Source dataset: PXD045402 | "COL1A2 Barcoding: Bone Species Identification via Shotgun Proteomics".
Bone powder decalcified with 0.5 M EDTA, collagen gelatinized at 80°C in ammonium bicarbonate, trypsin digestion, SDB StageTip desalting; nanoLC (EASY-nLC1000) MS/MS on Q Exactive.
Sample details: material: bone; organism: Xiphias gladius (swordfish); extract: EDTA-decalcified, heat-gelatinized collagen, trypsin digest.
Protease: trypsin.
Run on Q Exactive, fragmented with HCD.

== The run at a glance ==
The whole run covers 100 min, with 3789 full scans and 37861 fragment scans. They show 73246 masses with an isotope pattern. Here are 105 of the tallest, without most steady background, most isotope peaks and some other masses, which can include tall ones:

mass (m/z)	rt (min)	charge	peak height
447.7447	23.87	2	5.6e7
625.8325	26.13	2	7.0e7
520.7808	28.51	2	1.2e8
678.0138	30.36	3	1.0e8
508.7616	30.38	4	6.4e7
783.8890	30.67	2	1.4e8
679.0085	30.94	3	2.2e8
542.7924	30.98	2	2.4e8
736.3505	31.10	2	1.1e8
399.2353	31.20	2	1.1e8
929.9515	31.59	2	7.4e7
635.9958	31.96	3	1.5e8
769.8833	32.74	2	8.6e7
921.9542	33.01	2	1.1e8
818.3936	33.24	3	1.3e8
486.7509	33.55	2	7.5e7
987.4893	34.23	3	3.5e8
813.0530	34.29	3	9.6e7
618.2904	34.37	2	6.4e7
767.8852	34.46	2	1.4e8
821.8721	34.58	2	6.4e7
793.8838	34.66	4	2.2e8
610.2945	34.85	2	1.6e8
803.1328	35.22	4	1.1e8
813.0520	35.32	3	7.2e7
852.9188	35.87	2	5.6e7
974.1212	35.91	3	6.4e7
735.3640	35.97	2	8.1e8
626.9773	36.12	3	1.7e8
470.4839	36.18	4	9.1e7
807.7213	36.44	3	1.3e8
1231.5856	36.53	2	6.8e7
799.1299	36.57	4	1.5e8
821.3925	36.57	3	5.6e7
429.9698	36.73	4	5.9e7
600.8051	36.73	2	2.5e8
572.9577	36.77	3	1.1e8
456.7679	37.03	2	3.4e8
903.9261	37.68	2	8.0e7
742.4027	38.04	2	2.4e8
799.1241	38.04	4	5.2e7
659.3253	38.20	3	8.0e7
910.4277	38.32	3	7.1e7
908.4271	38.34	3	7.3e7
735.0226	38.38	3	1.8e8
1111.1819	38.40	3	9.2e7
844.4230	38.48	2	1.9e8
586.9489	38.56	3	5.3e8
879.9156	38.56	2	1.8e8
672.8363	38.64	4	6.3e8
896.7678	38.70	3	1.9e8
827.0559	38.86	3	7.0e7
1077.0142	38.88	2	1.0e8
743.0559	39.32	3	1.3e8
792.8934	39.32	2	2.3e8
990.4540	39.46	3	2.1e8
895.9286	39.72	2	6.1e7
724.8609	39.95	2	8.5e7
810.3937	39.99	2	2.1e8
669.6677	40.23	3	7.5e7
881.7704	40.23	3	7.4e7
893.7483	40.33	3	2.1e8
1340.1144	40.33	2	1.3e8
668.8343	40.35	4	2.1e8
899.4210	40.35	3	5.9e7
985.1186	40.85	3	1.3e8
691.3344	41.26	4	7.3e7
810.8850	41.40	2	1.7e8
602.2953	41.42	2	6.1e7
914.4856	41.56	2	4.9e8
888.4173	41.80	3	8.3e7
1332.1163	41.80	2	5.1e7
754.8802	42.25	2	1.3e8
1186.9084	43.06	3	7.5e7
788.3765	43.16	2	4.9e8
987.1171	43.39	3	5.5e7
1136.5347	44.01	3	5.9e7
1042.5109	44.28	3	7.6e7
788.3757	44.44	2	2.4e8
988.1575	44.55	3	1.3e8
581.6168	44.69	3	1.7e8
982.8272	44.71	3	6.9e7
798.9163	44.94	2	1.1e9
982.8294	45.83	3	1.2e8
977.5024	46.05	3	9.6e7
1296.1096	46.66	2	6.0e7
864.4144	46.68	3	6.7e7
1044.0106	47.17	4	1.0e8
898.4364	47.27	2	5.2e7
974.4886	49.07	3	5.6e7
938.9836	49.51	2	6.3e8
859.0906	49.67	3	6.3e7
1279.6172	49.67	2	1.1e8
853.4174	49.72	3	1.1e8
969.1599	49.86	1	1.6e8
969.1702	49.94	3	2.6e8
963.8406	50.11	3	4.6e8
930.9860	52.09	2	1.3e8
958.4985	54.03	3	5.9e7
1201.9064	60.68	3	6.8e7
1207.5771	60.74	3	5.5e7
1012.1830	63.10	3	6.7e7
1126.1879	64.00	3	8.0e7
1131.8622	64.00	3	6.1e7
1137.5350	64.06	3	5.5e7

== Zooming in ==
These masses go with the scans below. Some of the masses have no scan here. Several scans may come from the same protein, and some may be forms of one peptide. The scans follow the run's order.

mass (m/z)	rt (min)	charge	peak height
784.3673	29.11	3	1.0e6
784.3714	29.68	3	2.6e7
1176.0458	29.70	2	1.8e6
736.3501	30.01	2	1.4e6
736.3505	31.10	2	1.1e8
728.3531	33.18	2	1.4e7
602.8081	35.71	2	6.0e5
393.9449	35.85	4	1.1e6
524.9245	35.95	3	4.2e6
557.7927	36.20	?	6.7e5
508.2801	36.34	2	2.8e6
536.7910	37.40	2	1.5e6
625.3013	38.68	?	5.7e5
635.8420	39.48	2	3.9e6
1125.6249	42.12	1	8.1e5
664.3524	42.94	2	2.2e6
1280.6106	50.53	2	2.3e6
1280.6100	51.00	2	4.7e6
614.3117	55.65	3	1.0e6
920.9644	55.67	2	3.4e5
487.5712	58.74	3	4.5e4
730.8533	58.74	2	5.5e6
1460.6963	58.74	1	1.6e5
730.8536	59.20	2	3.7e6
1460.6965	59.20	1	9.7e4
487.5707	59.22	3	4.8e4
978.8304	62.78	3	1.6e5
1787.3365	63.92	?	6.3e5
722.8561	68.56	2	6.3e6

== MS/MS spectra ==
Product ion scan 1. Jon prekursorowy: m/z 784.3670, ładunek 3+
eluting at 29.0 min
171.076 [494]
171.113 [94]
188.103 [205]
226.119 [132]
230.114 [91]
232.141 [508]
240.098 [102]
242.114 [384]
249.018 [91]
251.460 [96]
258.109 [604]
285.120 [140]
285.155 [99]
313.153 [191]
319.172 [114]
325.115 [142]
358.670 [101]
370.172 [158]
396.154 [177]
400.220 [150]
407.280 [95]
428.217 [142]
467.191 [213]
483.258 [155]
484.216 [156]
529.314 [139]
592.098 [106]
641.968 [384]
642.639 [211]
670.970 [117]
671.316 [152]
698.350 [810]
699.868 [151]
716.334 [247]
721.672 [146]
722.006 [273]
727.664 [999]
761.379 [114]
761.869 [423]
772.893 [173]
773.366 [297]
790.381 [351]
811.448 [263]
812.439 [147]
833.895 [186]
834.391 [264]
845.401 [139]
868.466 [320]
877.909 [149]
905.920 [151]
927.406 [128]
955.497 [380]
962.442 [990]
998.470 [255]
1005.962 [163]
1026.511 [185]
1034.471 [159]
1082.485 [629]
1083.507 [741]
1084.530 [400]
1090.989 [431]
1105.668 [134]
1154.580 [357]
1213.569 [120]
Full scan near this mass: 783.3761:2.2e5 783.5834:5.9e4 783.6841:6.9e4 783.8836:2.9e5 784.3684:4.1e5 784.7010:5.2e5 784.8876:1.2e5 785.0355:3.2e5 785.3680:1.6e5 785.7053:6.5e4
Explained peaks: {"171.113": "b2", "226.119": "internal GPA", "232.141": "y2", "240.098": "internal P(ox)GS-H2O", "242.114": "internal SGP", "258.109": "internal P(ox)GS", "313.153": "internal AGPS", "358.670": "y7++", "370.172": "internal PSGQ", "400.220": "a5", "428.217": "b5", "716.334": "y7", "727.664": "y24+++", "761.869": "y16++", "773.366": "y8", "790.381": "y17++", "833.895": "y18++", "834.391": "y18++ 13C", "905.920": "y20++", "962.442": "y21++", "998.470": "y11", "1005.962": "y22++", "1034.471": "y23++", "1082.485": "y24-NH3++", "1090.989": "y24++"}
First choice: GLP(ox)GSP(ox)GSSGPP(ox)GKEGPAGPSGQDGR
Estimated probability: 35%
Lower-ranked matches: nothing close
From: Collagen type I alpha 2 (COL1A2, G9M6I6, Oreochromis niloticus), if the peptide is right

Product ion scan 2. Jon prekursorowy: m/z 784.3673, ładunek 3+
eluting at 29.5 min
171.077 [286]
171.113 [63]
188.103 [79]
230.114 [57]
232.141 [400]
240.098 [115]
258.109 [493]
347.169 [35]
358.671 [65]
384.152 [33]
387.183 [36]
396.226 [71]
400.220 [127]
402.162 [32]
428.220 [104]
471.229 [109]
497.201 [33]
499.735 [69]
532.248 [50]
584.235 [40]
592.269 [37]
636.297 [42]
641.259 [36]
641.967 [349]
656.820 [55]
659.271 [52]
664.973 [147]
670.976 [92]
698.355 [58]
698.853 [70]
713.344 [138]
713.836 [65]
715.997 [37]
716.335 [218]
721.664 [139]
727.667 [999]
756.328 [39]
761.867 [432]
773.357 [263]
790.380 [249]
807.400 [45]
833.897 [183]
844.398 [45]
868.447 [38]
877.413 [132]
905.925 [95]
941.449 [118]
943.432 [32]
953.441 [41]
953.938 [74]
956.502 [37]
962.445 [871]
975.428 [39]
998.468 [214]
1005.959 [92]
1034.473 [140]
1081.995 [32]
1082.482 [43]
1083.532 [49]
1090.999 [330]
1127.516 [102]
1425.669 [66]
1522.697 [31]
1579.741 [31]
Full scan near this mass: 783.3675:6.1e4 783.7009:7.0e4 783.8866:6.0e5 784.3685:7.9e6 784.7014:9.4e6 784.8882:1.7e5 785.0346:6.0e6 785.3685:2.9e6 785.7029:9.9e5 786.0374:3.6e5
Explained peaks: {"171.077": "internal P(ox)G", "171.113": "b2", "232.141": "y2", "240.098": "internal P(ox)GS-H2O", "258.109": "internal P(ox)GS", "347.169": "y3", "358.671": "y7++", "387.183": "y8++", "396.226": "internal PP(ox)GK", "400.220": "a5", "402.162": "internal P(ox)GSSG", "428.220": "b5", "471.229": "y10++", "499.735": "y11++", "532.248": "y5", "656.820": "y14++", "713.344": "y15++", "716.335": "y7", "727.667": "y24+++", "756.328": "y8-NH3", "761.867": "y16++", "773.357": "y8", "790.380": "y17++", "833.897": "y18++", "844.398": "y9", "877.413": "y19++", "905.925": "y20++", "941.449": "y10", "953.441": "y21-H2O++", "953.938": "y21-NH3++", "962.445": "y21++", "998.468": "y11", "1005.959": "y22++", "1034.473": "y23++", "1081.995": "y24-H2O++", "1082.482": "y24-NH3++", "1090.999": "y24++", "1127.516": "y12", "1425.669": "y15", "1579.741": "y17"}
First choice: GLP(ox)GSP(ox)GSSGPP(ox)GKEGPAGPSGQDGR
Estimated probability: 75%
Lower-ranked matches: nothing close
From: Collagen type I alpha 2 (COL1A2, G9M6I6, Oreochromis niloticus), if the peptide is right

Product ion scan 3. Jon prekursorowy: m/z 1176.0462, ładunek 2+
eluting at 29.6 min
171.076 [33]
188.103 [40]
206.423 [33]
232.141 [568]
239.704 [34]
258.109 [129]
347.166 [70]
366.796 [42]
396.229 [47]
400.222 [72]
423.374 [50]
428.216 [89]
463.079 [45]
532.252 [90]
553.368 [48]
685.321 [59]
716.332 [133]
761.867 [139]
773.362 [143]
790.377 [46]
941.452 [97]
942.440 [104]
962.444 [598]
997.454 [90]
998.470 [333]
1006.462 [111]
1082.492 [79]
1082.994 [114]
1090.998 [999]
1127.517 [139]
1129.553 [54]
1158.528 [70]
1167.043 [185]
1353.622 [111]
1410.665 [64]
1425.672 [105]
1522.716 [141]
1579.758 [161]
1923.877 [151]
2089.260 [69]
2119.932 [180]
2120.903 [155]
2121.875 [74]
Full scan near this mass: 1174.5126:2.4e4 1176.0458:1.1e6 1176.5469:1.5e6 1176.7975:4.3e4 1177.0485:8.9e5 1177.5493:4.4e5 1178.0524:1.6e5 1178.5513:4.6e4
Explained peaks: {"171.076": "internal P(ox)G", "232.141": "y2", "258.109": "internal P(ox)GS", "347.166": "y3", "400.222": "a5", "428.216": "b5", "532.252": "y5", "685.321": "b8", "716.332": "y7", "761.867": "y16++", "773.362": "y8", "790.377": "y17++", "941.452": "y10", "962.444": "y21++", "997.454": "y22-NH3++", "998.470": "y11", "1082.492": "y24-NH3++", "1082.994": "y24-NH3++ 13C", "1090.998": "y24++", "1127.517": "y12", "1167.043": "parent-H2O++", "1353.622": "b15", "1410.665": "b16", "1425.672": "y15", "1522.716": "y16", "1579.758": "y17", "1923.877": "y21", "2119.932": "b24"}
First choice: GLP(ox)GSP(ox)GSSGPP(ox)GKEGPAGPSGQDGR
Estimated probability: 70%
Lower-ranked matches: nothing close
From: Collagen type I alpha 2 (COL1A2, G9M6I6, Oreochromis niloticus), if the peptide is right

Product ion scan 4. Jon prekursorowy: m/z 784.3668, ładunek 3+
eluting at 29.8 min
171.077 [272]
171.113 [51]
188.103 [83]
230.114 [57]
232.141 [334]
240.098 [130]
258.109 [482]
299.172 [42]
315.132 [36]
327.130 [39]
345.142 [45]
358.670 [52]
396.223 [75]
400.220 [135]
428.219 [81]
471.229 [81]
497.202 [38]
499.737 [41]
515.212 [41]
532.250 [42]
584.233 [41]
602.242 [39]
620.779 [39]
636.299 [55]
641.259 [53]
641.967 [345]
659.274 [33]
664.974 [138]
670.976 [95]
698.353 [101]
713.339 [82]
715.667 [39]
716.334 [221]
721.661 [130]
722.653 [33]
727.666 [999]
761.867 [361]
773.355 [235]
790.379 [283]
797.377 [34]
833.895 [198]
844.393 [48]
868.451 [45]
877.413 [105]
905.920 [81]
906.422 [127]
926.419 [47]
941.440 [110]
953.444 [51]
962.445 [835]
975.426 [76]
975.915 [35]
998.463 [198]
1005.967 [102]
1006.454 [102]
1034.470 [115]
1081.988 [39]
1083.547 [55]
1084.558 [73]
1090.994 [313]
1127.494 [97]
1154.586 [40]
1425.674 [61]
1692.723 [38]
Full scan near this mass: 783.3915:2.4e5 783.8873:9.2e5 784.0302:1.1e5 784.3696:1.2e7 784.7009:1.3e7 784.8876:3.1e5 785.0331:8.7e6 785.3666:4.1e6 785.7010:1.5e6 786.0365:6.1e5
Explained peaks: {"171.077": "internal P(ox)G", "171.113": "b2", "232.141": "y2", "240.098": "internal P(ox)GS-H2O", "258.109": "internal P(ox)GS", "299.172": "internal P(ox)GK", "315.132": "internal GSP(ox)G", "345.142": "internal SP(ox)GS", "358.670": "y7++", "396.223": "internal PP(ox)GK", "400.220": "a5", "428.219": "b5", "471.229": "y10++", "499.737": "y11++", "515.212": "internal P(ox)GSP(ox)GS", "532.250": "y5", "713.339": "y15++", "716.334": "y7", "727.666": "y24+++", "761.867": "y16++", "773.355": "y8", "790.379": "y17++", "833.895": "y18++", "844.393": "y9", "877.413": "y19++", "905.920": "y20++", "906.422": "y20++ 13C", "926.419": "b11", "941.440": "y10", "953.444": "y21-H2O++", "962.445": "y21++", "998.463": "y11", "1005.967": "y22++", "1034.470": "y23++", "1081.988": "y24-H2O++", "1090.994": "y24++", "1425.674": "y15"}
First choice: GLP(ox)GSP(ox)GSSGPP(ox)GKEGPAGPSGQDGR
Estimated probability: 75%
Lower-ranked matches: nothing close
From: Collagen type I alpha 2 (COL1A2, G9M6I6, Oreochromis niloticus), if the peptide is right

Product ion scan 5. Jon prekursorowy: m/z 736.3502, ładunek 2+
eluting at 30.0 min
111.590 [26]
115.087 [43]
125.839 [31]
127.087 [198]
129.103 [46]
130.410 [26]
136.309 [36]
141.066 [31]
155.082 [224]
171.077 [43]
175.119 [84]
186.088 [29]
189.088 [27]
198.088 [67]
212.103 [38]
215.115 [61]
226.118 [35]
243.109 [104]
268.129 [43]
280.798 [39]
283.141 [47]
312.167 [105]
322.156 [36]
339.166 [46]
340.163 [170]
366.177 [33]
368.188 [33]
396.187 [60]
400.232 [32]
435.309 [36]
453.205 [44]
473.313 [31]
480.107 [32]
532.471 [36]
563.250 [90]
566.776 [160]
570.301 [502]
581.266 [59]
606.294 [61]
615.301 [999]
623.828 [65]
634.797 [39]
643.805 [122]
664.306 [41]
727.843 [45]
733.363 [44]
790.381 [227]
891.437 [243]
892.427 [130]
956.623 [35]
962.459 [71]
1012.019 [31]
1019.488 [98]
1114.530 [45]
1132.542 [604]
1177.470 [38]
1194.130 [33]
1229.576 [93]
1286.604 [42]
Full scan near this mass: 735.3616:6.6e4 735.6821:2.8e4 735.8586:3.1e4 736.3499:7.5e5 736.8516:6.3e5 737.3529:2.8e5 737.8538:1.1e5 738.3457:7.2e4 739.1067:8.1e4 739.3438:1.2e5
Explained peaks: nothing assigned
First choice: not identified

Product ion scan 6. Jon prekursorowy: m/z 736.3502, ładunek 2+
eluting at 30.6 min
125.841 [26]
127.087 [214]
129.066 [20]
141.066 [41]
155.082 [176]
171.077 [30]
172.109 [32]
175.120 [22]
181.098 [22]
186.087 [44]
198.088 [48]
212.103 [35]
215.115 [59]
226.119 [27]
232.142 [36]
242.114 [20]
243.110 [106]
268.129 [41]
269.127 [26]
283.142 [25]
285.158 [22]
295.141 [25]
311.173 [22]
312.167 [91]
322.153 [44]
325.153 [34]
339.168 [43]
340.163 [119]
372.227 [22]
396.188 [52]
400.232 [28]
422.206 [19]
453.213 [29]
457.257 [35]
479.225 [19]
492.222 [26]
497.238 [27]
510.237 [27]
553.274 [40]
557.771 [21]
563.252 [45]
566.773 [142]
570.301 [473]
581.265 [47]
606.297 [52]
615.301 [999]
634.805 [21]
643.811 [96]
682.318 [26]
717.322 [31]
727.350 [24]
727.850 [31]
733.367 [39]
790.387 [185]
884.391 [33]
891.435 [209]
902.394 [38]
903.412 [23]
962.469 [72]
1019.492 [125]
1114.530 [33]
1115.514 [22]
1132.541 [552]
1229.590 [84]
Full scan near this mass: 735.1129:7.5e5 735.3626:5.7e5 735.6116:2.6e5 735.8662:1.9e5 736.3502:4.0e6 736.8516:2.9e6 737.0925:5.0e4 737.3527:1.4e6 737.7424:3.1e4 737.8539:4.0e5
Explained peaks: nothing assigned
First choice: unknown

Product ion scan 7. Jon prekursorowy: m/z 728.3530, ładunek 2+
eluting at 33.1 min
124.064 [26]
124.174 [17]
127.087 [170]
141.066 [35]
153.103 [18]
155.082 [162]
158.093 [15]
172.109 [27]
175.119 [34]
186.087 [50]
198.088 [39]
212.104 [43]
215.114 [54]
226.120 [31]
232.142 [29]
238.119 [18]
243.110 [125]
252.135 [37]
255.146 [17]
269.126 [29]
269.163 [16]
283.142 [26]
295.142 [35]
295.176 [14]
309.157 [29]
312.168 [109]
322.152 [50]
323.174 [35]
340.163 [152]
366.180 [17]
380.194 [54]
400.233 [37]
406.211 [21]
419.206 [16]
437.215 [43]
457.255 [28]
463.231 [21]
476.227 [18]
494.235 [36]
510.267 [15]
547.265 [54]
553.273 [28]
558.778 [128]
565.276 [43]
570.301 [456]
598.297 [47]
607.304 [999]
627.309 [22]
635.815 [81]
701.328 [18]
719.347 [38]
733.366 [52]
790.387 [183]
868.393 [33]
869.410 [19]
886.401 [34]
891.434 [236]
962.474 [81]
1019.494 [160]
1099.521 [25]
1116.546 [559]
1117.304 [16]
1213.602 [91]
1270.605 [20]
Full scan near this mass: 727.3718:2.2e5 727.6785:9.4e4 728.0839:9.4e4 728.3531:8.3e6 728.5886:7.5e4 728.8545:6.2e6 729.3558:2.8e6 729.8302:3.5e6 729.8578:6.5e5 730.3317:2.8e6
Explained peaks: nothing assigned
First choice: none found

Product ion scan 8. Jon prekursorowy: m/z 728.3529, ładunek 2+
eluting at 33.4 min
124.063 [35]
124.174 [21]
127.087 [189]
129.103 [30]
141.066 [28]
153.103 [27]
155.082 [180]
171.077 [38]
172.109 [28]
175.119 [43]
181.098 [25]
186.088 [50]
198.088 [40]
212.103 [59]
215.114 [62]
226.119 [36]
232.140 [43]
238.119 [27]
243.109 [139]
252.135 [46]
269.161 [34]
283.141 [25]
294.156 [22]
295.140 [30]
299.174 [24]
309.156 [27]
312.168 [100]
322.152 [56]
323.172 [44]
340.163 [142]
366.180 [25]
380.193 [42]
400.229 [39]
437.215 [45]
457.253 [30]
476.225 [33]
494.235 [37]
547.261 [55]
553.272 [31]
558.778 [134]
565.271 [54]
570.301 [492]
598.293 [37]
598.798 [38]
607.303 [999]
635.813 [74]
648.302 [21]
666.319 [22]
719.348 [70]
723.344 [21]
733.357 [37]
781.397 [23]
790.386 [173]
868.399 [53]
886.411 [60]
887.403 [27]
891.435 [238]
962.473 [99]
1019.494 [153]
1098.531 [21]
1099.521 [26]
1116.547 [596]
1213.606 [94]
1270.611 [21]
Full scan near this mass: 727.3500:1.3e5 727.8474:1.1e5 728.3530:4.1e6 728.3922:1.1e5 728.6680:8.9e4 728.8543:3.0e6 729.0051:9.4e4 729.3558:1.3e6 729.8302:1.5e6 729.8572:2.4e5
Explained peaks: nothing assigned
First choice: no confident match

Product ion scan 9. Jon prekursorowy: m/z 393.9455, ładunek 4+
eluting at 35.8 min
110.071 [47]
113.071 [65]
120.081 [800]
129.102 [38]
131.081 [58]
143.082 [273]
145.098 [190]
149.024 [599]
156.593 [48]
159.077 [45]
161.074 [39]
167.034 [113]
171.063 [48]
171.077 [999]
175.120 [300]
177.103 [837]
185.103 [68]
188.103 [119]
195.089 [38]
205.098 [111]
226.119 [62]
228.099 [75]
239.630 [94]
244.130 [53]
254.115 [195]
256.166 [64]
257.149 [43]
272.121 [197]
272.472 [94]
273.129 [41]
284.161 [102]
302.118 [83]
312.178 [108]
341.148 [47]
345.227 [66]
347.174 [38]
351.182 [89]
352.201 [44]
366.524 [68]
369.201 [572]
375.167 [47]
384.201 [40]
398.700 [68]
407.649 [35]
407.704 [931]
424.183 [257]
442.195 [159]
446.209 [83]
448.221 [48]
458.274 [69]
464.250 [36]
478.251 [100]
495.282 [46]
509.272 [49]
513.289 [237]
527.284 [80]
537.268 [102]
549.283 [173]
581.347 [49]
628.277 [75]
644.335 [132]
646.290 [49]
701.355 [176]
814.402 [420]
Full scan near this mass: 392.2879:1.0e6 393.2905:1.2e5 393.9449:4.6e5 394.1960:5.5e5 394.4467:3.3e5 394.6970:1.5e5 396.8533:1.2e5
Explained peaks: {"110.071": "immonium H", "120.081": "immonium F", "131.081": "internal GT-CO", "143.082": "internal P(ox)G-CO", "156.593": "y2++", "159.077": "internal GT", "171.077": "internal P(ox)G", "175.120": "y1", "177.103": "a2", "185.103": "y3++", "195.089": "internal GH", "205.098": "b2", "284.161": "internal P(ox)GL", "312.178": "y2", "347.174": "a4", "351.182": "y6++", "366.524": "y10+++", "369.201": "y3", "375.167": "b4", "407.704": "y7++", "442.195": "internal P(ox)GTP(ox)G", "446.209": "internal P(ox)GM(ox)K", "464.250": "y8++", "549.283": "y10++", "628.277": "b7-H2O", "644.335": "y5", "646.290": "b7", "701.355": "y6", "814.402": "y7"}
First choice: GFP(ox)GTP(ox)GLP(ox)GM(ox)KGHR
Estimated probability: 70%
Lower-ranked matches: nothing close
From: Collagen type I alpha 2 (COL1A2, G9M6I6, Oreochromis niloticus), if the peptide is right

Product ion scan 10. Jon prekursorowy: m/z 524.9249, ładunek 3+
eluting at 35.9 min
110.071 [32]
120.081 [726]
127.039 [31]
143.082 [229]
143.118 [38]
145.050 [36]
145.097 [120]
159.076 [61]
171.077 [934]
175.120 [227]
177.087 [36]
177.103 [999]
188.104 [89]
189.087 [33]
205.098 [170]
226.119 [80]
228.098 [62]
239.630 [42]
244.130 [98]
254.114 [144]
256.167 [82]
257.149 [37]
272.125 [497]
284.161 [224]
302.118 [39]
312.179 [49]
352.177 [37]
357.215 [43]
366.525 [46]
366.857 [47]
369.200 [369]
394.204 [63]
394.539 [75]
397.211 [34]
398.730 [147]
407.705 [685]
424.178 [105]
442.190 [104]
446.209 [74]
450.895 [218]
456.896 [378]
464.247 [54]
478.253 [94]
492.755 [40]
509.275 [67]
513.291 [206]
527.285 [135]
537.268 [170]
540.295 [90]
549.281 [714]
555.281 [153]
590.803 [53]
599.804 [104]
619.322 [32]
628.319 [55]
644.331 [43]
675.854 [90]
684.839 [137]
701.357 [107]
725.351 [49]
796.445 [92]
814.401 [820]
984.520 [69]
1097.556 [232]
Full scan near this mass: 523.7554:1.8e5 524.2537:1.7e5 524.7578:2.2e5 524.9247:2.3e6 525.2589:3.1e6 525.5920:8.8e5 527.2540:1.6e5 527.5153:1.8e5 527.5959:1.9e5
Explained peaks: {"110.071": "immonium H", "120.081": "immonium F", "143.082": "internal P(ox)G-CO", "159.076": "internal GT", "171.077": "internal P(ox)G", "175.120": "y1", "177.103": "a2", "205.098": "b2", "254.114": "internal P(ox)GT-H2O", "272.125": "internal P(ox)GT", "284.161": "internal P(ox)GL", "312.179": "y2", "352.177": "y3-NH3", "369.200": "y3", "397.211": "internal P(ox)GLP(ox)", "407.705": "y7++", "446.209": "internal P(ox)GM(ox)K", "456.896": "y13+++", "464.247": "y8++", "492.755": "y9++", "549.281": "y10++", "555.281": "internal P(ox)GTP(ox)GL", "590.803": "y11-H2O++", "599.804": "y11++", "628.319": "y12++", "644.331": "y5", "684.839": "y13++", "701.357": "y6", "814.401": "y7", "1097.556": "y10"}
First choice: GFP(ox)GTP(ox)GLP(ox)GM(ox)KGHR
Estimated probability: 75%
Lower-ranked matches: nothing close
From: Collagen type I alpha 2 (COL1A2, G9M6I6, Oreochromis niloticus), if the peptide is right

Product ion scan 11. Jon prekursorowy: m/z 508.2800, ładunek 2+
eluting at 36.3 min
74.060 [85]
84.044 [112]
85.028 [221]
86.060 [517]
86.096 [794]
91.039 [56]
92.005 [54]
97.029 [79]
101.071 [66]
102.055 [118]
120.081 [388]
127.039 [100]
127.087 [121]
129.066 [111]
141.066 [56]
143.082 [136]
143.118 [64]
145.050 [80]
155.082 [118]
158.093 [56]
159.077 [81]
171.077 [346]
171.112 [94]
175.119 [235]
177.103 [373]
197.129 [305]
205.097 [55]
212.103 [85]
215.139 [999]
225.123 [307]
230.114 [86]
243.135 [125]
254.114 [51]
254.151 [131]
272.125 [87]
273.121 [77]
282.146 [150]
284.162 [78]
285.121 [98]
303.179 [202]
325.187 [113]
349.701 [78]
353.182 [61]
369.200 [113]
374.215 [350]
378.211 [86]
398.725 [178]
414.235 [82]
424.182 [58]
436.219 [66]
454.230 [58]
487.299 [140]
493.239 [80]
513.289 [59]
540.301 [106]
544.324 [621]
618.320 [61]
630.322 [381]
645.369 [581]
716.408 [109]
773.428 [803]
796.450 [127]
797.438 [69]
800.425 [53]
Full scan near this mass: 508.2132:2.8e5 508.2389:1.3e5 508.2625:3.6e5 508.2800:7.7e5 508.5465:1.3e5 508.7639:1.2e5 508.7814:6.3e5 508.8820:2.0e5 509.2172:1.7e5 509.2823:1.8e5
Explained peaks: {"74.060": "immonium T", "84.044": "immonium E-H2O", "86.096": "immonium L/I", "101.071": "internal GA-CO", "102.055": "a1", "129.066": "internal GA", "141.066": "internal TG-H2O", "143.118": "internal IG-CO", "158.093": "y1-NH3", "159.077": "internal TG", "171.112": "internal IG", "175.119": "y1", "212.103": "internal GAT-H2O", "215.139": "a2", "225.123": "b2-H2O", "230.114": "internal GAT", "243.135": "b2", "282.146": "b3-H2O", "303.179": "y3", "349.701": "y8-H2O++", "353.182": "b4-H2O", "374.215": "y4", "378.211": "y9-H2O++", "454.230": "b5-H2O", "487.299": "y5", "544.324": "y6", "645.369": "y7", "716.408": "y8", "773.428": "y9"}
First choice: EIGATGLAGAR
Estimated probability: 99%
Lower-ranked matches: nothing close
From: Collagen type I alpha 2 (COL1A2, G9M6I6, Oreochromis niloticus)

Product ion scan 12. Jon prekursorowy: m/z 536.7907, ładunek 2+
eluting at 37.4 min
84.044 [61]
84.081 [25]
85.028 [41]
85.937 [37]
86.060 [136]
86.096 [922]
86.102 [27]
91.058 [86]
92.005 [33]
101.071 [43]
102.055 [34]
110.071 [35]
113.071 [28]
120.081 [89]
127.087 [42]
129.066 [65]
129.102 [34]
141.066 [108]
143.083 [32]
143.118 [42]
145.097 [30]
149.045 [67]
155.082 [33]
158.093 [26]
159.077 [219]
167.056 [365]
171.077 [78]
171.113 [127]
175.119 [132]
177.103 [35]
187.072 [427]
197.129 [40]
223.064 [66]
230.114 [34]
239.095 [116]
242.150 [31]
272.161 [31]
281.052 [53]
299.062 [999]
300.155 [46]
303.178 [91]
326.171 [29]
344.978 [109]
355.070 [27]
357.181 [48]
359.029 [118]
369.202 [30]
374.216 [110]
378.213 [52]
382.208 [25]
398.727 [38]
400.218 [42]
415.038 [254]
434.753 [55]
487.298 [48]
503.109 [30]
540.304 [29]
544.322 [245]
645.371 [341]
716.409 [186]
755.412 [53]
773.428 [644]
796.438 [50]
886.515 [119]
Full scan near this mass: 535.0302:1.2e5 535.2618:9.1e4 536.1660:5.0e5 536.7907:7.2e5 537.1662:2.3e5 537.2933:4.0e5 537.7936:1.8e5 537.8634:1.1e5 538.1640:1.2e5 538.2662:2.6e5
Against scan 11, this peptide measures about 57.02 Da heavier. Recurring here: scan 11's y1, y3, y4, y5, y6, y7, y8 and y9. Shifted by that mass: scan 11's b2 to 300.155 (b3 here).
Explained peaks: {"84.044": "immonium E-H2O", "86.096": "immonium L/I", "101.071": "internal GA-CO", "102.055": "immonium E", "129.066": "internal GA", "143.118": "internal IG-CO", "158.093": "y1-NH3", "159.077": "a2", "171.113": "internal IG", "175.119": "y1", "187.072": "b2", "230.114": "internal GAT", "242.150": "internal IGA", "272.161": "a3", "300.155": "b3", "303.178": "y3", "357.181": "b4", "374.216": "y4", "378.213": "y9-H2O++", "434.753": "y10-H2O++", "487.298": "y5", "544.322": "y6", "645.371": "y7", "716.409": "y8", "755.412": "y9-H2O", "773.428": "y9", "886.515": "y10"}
First choice: GEIGATGLAGAR
Estimated probability: 99%
Lower-ranked matches: nothing close
From: Collagen type I alpha 2 (COL1A2, G9M6I6, Oreochromis niloticus)

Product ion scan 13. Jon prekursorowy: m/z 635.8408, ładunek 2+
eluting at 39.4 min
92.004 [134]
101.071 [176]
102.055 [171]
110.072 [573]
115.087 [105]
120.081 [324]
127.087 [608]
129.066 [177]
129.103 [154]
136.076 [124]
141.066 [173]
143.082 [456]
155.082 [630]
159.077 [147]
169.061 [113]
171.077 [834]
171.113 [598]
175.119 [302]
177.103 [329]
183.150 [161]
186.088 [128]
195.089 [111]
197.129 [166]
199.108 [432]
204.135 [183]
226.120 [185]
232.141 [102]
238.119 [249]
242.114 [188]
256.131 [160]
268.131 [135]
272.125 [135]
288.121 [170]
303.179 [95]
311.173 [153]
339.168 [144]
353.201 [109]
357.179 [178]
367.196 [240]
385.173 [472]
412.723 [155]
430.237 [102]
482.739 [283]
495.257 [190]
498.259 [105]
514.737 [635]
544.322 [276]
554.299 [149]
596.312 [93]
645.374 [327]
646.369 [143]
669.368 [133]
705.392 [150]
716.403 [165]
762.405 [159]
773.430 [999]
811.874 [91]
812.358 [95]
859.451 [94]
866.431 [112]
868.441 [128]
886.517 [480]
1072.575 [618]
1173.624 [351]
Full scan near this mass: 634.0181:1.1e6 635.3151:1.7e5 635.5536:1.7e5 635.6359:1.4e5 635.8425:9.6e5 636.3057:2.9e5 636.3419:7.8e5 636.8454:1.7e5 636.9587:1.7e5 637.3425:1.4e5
Compared with scan 12, this peptide measures about 198.10 Da heavier. Recurring here: scan 12's y1, y3, y6, y7, y8, y9 and y10. Moved by the same mass: scan 12's b2 to 385.173 (b4 here), b3 to 498.259 (b5 here).
Explained peaks: {"102.055": "immonium E", "171.113": "a2", "175.119": "y1", "199.108": "b2", "238.119": "b3-H2O", "256.131": "b3", "288.121": "internal TGE", "303.179": "y3", "357.179": "a4", "385.173": "b4", "498.259": "b5", "544.322": "y6", "645.374": "y7", "716.403": "y8", "773.430": "y9", "886.517": "y10", "1072.575": "y12", "1173.624": "y13"}
First choice: PTGEIGATGLAGAR
Estimated probability: 99%
Lower-ranked matches: nothing close
From: Collagen type I alpha 2 (COL1A2, G9M6I6, Oreochromis niloticus)

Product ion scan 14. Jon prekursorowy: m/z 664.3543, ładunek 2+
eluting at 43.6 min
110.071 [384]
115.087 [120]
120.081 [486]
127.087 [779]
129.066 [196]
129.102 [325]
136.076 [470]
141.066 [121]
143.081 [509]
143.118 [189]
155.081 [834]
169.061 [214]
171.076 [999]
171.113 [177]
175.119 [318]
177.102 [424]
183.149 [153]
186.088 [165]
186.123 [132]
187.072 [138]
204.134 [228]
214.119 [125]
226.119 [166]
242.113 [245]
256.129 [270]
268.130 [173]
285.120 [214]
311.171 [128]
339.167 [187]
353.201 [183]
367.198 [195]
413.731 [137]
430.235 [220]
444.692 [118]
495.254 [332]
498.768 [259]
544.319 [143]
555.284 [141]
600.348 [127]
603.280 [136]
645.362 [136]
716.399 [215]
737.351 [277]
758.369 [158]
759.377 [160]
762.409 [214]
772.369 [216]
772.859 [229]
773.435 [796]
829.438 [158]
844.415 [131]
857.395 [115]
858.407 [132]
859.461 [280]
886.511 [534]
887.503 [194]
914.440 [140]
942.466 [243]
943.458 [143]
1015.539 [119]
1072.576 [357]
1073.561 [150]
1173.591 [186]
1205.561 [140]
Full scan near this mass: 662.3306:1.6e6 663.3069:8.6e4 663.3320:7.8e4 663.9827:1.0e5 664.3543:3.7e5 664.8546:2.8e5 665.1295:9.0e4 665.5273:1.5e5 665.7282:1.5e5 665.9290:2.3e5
Compared with scan 13, this peptide measures about 57.03 Da heavier. The peaks in common include scan 13's y1, y6, y7, y8, y9, y10 and y12. Moved by the same mass: that scan's b2 to 256.129 (b3 here), b5 to 555.284 (b6 here).
Explained peaks: {"127.087": "a2", "155.081": "b2", "175.119": "y1", "256.129": "b3", "544.319": "y6", "555.284": "b6", "645.362": "y7", "716.399": "y8", "773.435": "y9", "886.511": "y10", "1015.539": "y11", "1072.576": "y12"}
First choice: GPTGEIGATGLAGAR
Estimated probability: 99%
Lower-ranked matches: nothing close
From: Collagen type I alpha 2 (COL1A2, G9M6I6, Oreochromis niloticus)

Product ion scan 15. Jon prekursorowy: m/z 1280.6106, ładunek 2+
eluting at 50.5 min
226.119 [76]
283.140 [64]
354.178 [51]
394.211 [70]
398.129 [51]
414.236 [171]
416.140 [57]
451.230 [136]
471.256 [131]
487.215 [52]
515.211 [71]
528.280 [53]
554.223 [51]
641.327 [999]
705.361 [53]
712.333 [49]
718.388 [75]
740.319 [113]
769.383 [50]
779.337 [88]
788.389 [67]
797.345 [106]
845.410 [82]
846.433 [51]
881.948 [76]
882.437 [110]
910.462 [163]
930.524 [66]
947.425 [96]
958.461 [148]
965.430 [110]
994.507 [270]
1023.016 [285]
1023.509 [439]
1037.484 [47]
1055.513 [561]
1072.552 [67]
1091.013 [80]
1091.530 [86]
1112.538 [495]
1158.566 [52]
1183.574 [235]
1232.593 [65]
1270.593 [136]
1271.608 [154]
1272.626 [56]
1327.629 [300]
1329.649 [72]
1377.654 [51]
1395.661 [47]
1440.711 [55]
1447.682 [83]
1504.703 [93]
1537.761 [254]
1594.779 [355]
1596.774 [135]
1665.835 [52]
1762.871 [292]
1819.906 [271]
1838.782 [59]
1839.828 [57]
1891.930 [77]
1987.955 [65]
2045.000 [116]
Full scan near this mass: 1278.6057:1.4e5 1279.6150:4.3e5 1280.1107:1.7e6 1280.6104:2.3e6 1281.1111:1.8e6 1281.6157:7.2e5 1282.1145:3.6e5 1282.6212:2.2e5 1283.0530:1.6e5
Explained peaks: nothing assigned
First choice: no confident match

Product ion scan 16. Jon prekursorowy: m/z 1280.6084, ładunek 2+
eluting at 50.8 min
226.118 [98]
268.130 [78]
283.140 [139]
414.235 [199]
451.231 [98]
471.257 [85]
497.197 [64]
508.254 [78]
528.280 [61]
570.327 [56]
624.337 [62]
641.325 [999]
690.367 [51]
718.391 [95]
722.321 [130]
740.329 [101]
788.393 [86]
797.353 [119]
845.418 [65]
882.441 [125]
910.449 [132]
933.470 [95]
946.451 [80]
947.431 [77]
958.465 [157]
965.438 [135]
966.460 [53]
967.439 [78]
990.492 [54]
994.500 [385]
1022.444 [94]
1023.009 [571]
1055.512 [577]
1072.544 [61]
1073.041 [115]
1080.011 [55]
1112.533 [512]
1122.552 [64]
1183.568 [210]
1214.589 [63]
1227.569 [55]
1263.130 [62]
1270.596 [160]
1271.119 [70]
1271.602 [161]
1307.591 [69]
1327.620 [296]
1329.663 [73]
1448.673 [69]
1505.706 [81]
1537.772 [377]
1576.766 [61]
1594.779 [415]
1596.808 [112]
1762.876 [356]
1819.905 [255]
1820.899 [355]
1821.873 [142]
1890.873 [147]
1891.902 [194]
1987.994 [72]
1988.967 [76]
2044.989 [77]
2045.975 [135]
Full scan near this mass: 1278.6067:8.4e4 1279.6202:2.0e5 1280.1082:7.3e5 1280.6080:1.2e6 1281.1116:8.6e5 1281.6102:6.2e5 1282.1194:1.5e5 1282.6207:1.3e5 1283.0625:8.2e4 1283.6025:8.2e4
Explained peaks: nothing assigned
First choice: unknown

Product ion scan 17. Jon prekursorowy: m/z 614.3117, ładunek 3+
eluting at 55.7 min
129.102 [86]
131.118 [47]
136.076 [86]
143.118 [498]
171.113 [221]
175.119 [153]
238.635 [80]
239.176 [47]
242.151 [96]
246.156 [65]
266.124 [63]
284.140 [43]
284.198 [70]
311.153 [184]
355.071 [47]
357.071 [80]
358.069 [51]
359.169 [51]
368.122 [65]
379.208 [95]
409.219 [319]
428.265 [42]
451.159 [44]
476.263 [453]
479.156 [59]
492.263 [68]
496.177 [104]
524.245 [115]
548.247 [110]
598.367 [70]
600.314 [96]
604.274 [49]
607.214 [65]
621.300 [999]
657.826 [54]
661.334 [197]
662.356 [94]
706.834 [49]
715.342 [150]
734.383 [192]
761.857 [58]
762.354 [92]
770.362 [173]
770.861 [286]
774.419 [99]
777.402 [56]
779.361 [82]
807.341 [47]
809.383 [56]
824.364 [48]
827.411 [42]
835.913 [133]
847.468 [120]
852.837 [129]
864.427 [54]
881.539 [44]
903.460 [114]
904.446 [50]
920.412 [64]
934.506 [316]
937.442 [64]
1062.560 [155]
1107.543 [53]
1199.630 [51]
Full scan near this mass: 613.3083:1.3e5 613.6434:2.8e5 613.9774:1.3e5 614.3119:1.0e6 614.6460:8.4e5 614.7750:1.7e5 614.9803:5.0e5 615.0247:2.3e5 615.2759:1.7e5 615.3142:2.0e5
Explained peaks: {"136.076": "immonium Y", "143.118": "a2", "171.113": "b2", "175.119": "y1", "242.151": "internal LQ", "246.156": "y2", "266.124": "internal HQ", "284.198": "b3", "311.153": "y5++", "368.122": "internal N(deam)DH", "409.219": "y3", "496.177": "internal QN(deam)DH", "524.245": "y4", "600.314": "y10++", "604.274": "y5-NH3", "621.300": "y5", "657.826": "y11++", "715.342": "y12++", "734.383": "y6", "770.362": "y13-H2O++", "770.861": "y13-NH3++", "835.913": "y14++", "847.468": "y7", "934.506": "y8", "1062.560": "y9", "1107.543": "b10", "1199.630": "y10"}
First choice: GLLQN(deam)DHQSLLPDYAR
Estimated probability: 98%
Lower-ranked matches: nothing close
From: Si:ch211-76l23.4 (A0A3B4VN15, Seriola dumerili)

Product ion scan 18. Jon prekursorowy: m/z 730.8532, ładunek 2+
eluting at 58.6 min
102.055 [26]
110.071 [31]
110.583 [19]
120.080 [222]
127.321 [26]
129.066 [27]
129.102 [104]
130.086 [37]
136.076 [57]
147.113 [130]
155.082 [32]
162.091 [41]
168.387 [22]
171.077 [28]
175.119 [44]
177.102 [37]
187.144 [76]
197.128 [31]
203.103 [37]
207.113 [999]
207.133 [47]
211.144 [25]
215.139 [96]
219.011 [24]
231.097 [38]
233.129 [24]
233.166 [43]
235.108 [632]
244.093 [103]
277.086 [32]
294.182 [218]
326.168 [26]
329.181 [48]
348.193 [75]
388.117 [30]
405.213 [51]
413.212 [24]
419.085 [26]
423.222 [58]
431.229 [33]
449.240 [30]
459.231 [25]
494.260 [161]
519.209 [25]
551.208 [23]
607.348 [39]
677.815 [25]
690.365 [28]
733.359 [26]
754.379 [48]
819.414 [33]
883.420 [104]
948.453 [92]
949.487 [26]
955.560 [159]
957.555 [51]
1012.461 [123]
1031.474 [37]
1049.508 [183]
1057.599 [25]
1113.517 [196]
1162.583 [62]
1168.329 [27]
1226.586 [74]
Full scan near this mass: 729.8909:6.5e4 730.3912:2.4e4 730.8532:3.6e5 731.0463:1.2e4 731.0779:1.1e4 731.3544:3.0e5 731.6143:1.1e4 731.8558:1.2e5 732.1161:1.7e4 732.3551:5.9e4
Explained peaks: {"102.055": "immonium E", "120.080": "immonium F", "129.102": "y1-H2O", "130.086": "y1-NH3", "147.113": "y1", "187.144": "internal LT-CO", "197.128": "internal LT-H2O", "203.103": "internal TE-CO", "207.113": "a2", "215.139": "internal LT", "231.097": "internal TE", "235.108": "b2", "277.086": "internal EM(ox)", "294.182": "y2", "348.193": "b3", "405.213": "y3-H2O", "423.222": "y3", "431.229": "b4-H2O", "449.240": "b4", "494.260": "y4", "519.209": "internal EEM(ox)I", "607.348": "y5", "754.379": "y6", "883.420": "y7", "1012.461": "y8", "1049.508": "y9-CH4SO", "1113.517": "y9", "1226.586": "y10"}
First choice: SFLTEEM(ox)IAEFK
Estimated probability: 99%
Lower-ranked matches: nothing close
From: Troponin C, skeletal muscle (LOC100703845, A0A669E1J4, Oreochromis niloticus)

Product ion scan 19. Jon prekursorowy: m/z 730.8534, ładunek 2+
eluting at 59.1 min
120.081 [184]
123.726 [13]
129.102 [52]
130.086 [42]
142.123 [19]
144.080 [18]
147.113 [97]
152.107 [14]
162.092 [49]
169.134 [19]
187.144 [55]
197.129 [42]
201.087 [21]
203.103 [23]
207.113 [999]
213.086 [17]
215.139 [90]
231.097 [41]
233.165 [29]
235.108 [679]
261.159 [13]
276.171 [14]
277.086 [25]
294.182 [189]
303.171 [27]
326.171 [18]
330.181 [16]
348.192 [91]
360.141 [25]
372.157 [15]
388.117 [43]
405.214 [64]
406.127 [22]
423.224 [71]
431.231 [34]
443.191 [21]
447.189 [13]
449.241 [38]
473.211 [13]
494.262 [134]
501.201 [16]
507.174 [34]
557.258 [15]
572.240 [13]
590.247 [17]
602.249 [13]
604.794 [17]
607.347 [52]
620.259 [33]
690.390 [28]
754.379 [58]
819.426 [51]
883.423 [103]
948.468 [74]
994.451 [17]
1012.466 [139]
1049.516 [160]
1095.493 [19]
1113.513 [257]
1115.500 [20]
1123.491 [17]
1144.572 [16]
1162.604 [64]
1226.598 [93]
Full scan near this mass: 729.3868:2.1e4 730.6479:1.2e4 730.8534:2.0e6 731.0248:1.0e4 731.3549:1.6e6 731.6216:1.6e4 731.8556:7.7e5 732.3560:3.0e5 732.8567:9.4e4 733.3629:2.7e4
The same precursor as scan 18. The peaks in common include scan 18's y3, y4, y5, y6, y7, y8, y9 and y10.
Explained peaks: {"120.081": "immonium F", "129.102": "y1-H2O", "130.086": "y1-NH3", "147.113": "y1", "187.144": "internal LT-CO", "197.129": "internal LT-H2O", "201.087": "internal AE", "203.103": "internal TE-CO", "207.113": "a2", "213.086": "internal TE-H2O", "215.139": "internal LT", "231.097": "internal TE", "233.165": "internal FL-CO", "235.108": "b2", "261.159": "internal FL", "276.171": "y2-H2O", "277.086": "internal EM(ox)", "294.182": "y2", "330.181": "b3-H2O", "348.192": "b3", "360.141": "internal TEE", "388.117": "internal EEM(ox)-H2O", "405.214": "y3-H2O", "406.127": "internal EEM(ox)", "423.224": "y3", "431.231": "b4-H2O", "449.241": "b4", "494.262": "y4", "507.174": "internal TEEM(ox)", "557.258": "y9++", "604.794": "y10-H2O++", "607.347": "y5", "754.379": "y6", "819.426": "y7-CH4SO", "883.423": "y7", "948.468": "y8-CH4SO", "994.451": "y8-H2O", "1012.466": "y8", "1049.516": "y9-CH4SO", "1095.493": "y9-H2O", "1113.513": "y9", "1162.604": "y10-CH4SO", "1226.598": "y10"}
First choice: SFLTEEM(ox)IAEFK
Estimated probability: 99%
Lower-ranked matches: nothing close
From: Troponin C, skeletal muscle (LOC100703845, A0A669E1J4, Oreochromis niloticus)

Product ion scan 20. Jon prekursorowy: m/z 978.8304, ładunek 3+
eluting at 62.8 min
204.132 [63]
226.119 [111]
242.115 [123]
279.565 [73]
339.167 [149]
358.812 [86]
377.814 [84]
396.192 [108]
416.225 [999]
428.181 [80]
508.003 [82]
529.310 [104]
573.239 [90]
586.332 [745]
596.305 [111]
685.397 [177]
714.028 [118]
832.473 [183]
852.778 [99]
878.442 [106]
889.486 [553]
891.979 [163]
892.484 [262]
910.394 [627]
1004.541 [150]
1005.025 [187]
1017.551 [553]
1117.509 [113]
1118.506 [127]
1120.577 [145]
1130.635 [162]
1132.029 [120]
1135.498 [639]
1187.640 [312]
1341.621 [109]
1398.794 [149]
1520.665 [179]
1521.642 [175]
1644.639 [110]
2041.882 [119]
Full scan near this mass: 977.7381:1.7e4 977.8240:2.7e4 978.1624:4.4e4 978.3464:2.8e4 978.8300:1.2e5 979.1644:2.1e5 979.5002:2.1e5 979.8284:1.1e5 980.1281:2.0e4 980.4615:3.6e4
Explained peaks: {"226.119": "internal PGA", "242.115": "b3", "339.167": "internal SGPP", "416.225": "y4", "428.181": "b5", "529.310": "y5", "586.332": "y6", "685.397": "y7", "832.473": "y8", "889.486": "y9", "910.394": "b11", "1017.551": "y10", "1117.509": "b14-H2O", "1118.506": "b14-H2O 13C", "1130.635": "y11", "1135.498": "b14", "1187.640": "y12"}
First choice: GPSGESGPPGSPGAPGTSGPLGLQGFVGLPGSR via the M+3 peak
Estimated probability: 90%
Lower-ranked matches: nothing close
From: Collagen type I alpha 2 (COL1A2, G9M6I6, Oreochromis niloticus)

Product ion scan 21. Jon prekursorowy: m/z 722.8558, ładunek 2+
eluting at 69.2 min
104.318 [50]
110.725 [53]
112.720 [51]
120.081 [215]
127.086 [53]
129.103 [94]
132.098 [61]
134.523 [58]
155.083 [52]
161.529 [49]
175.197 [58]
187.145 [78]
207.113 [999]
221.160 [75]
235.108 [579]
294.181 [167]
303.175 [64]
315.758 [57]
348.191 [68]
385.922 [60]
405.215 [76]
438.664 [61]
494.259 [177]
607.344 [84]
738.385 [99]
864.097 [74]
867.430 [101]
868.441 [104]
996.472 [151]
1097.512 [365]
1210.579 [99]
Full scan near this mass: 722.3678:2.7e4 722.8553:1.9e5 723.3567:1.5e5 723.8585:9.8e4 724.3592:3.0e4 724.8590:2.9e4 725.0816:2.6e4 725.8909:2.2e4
Compared with scan 18, the neutral mass is about 15.99 Da lighter. The peaks in common include that scan's b2, b3, y2, y4 and y5. Moved by the same mass: scan 18's y6 to 738.385, y7 to 867.430, y8 to 996.472, y9 to 1097.512.
Explained peaks: {"120.081": "immonium F", "129.103": "y1-H2O", "207.113": "a2", "235.108": "b2", "294.181": "y2", "348.191": "b3", "405.215": "y3-H2O", "494.259": "y4", "607.344": "y5", "738.385": "y6", "867.430": "y7", "996.472": "y8", "1097.512": "y9"}
First choice: SFLTEEMIAEFK
Estimated probability: 99%
Lower-ranked matches: nothing close
From: Troponin C, skeletal muscle (LOC100703845, A0A669E1J4, Oreochromis niloticus)

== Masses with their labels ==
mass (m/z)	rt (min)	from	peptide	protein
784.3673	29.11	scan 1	GLP(ox)GSP(ox)GSSGPP(ox)GKEGPAGPSGQDGR (only a guess)	COL1A2, if the peptide is right
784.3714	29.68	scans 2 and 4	GLP(ox)GSP(ox)GSSGPP(ox)GKEGPAGPSGQDGR (uncertain)	COL1A2, if the peptide is right
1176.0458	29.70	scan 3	GLP(ox)GSP(ox)GSSGPP(ox)GKEGPAGPSGQDGR (uncertain)	COL1A2, if the peptide is right
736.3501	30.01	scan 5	not assigned	-
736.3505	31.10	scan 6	not assigned	-
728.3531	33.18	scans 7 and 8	not assigned	-
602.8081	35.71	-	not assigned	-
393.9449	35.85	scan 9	GFP(ox)GTP(ox)GLP(ox)GM(ox)KGHR (uncertain)	COL1A2, if the peptide is right
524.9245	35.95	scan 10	GFP(ox)GTP(ox)GLP(ox)GM(ox)KGHR (uncertain)	COL1A2, if the peptide is right
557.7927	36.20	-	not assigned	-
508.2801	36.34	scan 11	EIGATGLAGAR	COL1A2
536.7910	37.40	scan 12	GEIGATGLAGAR	COL1A2
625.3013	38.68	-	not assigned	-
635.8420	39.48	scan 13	PTGEIGATGLAGAR	COL1A2
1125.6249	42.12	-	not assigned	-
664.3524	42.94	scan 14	GPTGEIGATGLAGAR	COL1A2
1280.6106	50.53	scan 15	not assigned	-
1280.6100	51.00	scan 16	not assigned	-
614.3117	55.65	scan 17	GLLQN(deam)DHQSLLPDYAR	Si:ch211-76l23.4 (A0A3B4VN15)
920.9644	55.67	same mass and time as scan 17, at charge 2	GLLQN(deam)DHQSLLPDYAR	Si:ch211-76l23.4 (A0A3B4VN15)
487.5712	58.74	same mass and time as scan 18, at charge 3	SFLTEEM(ox)IAEFK	Troponin C, skeletal muscle (A0A669E1J4)
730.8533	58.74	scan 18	SFLTEEM(ox)IAEFK	Troponin C, skeletal muscle (A0A669E1J4)
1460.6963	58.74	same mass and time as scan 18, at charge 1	SFLTEEM(ox)IAEFK	Troponin C, skeletal muscle (A0A669E1J4)
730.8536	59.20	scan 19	SFLTEEM(ox)IAEFK	Troponin C, skeletal muscle (A0A669E1J4)
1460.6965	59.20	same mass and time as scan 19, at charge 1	SFLTEEM(ox)IAEFK	Troponin C, skeletal muscle (A0A669E1J4)
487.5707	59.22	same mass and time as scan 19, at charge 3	SFLTEEM(ox)IAEFK	Troponin C, skeletal muscle (A0A669E1J4)
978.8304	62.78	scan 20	GPSGESGPPGSPGAPGTSGPLGLQGFVGLPGSR via the M+3 peak	COL1A2
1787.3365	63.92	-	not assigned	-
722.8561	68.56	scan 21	SFLTEEMIAEFK	Troponin C, skeletal muscle (A0A669E1J4)

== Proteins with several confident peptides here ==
- Scans 11, 12, 13, 14 and 20: 5 peptides of Collagen type I alpha 2 (COL1A2, G9M6I6, Oreochromis niloticus). These scans cover residues 370-384 and 835-867 of its 1350 residues. Scans 1, 2, 3, 4, 9 and 10 may belong here too.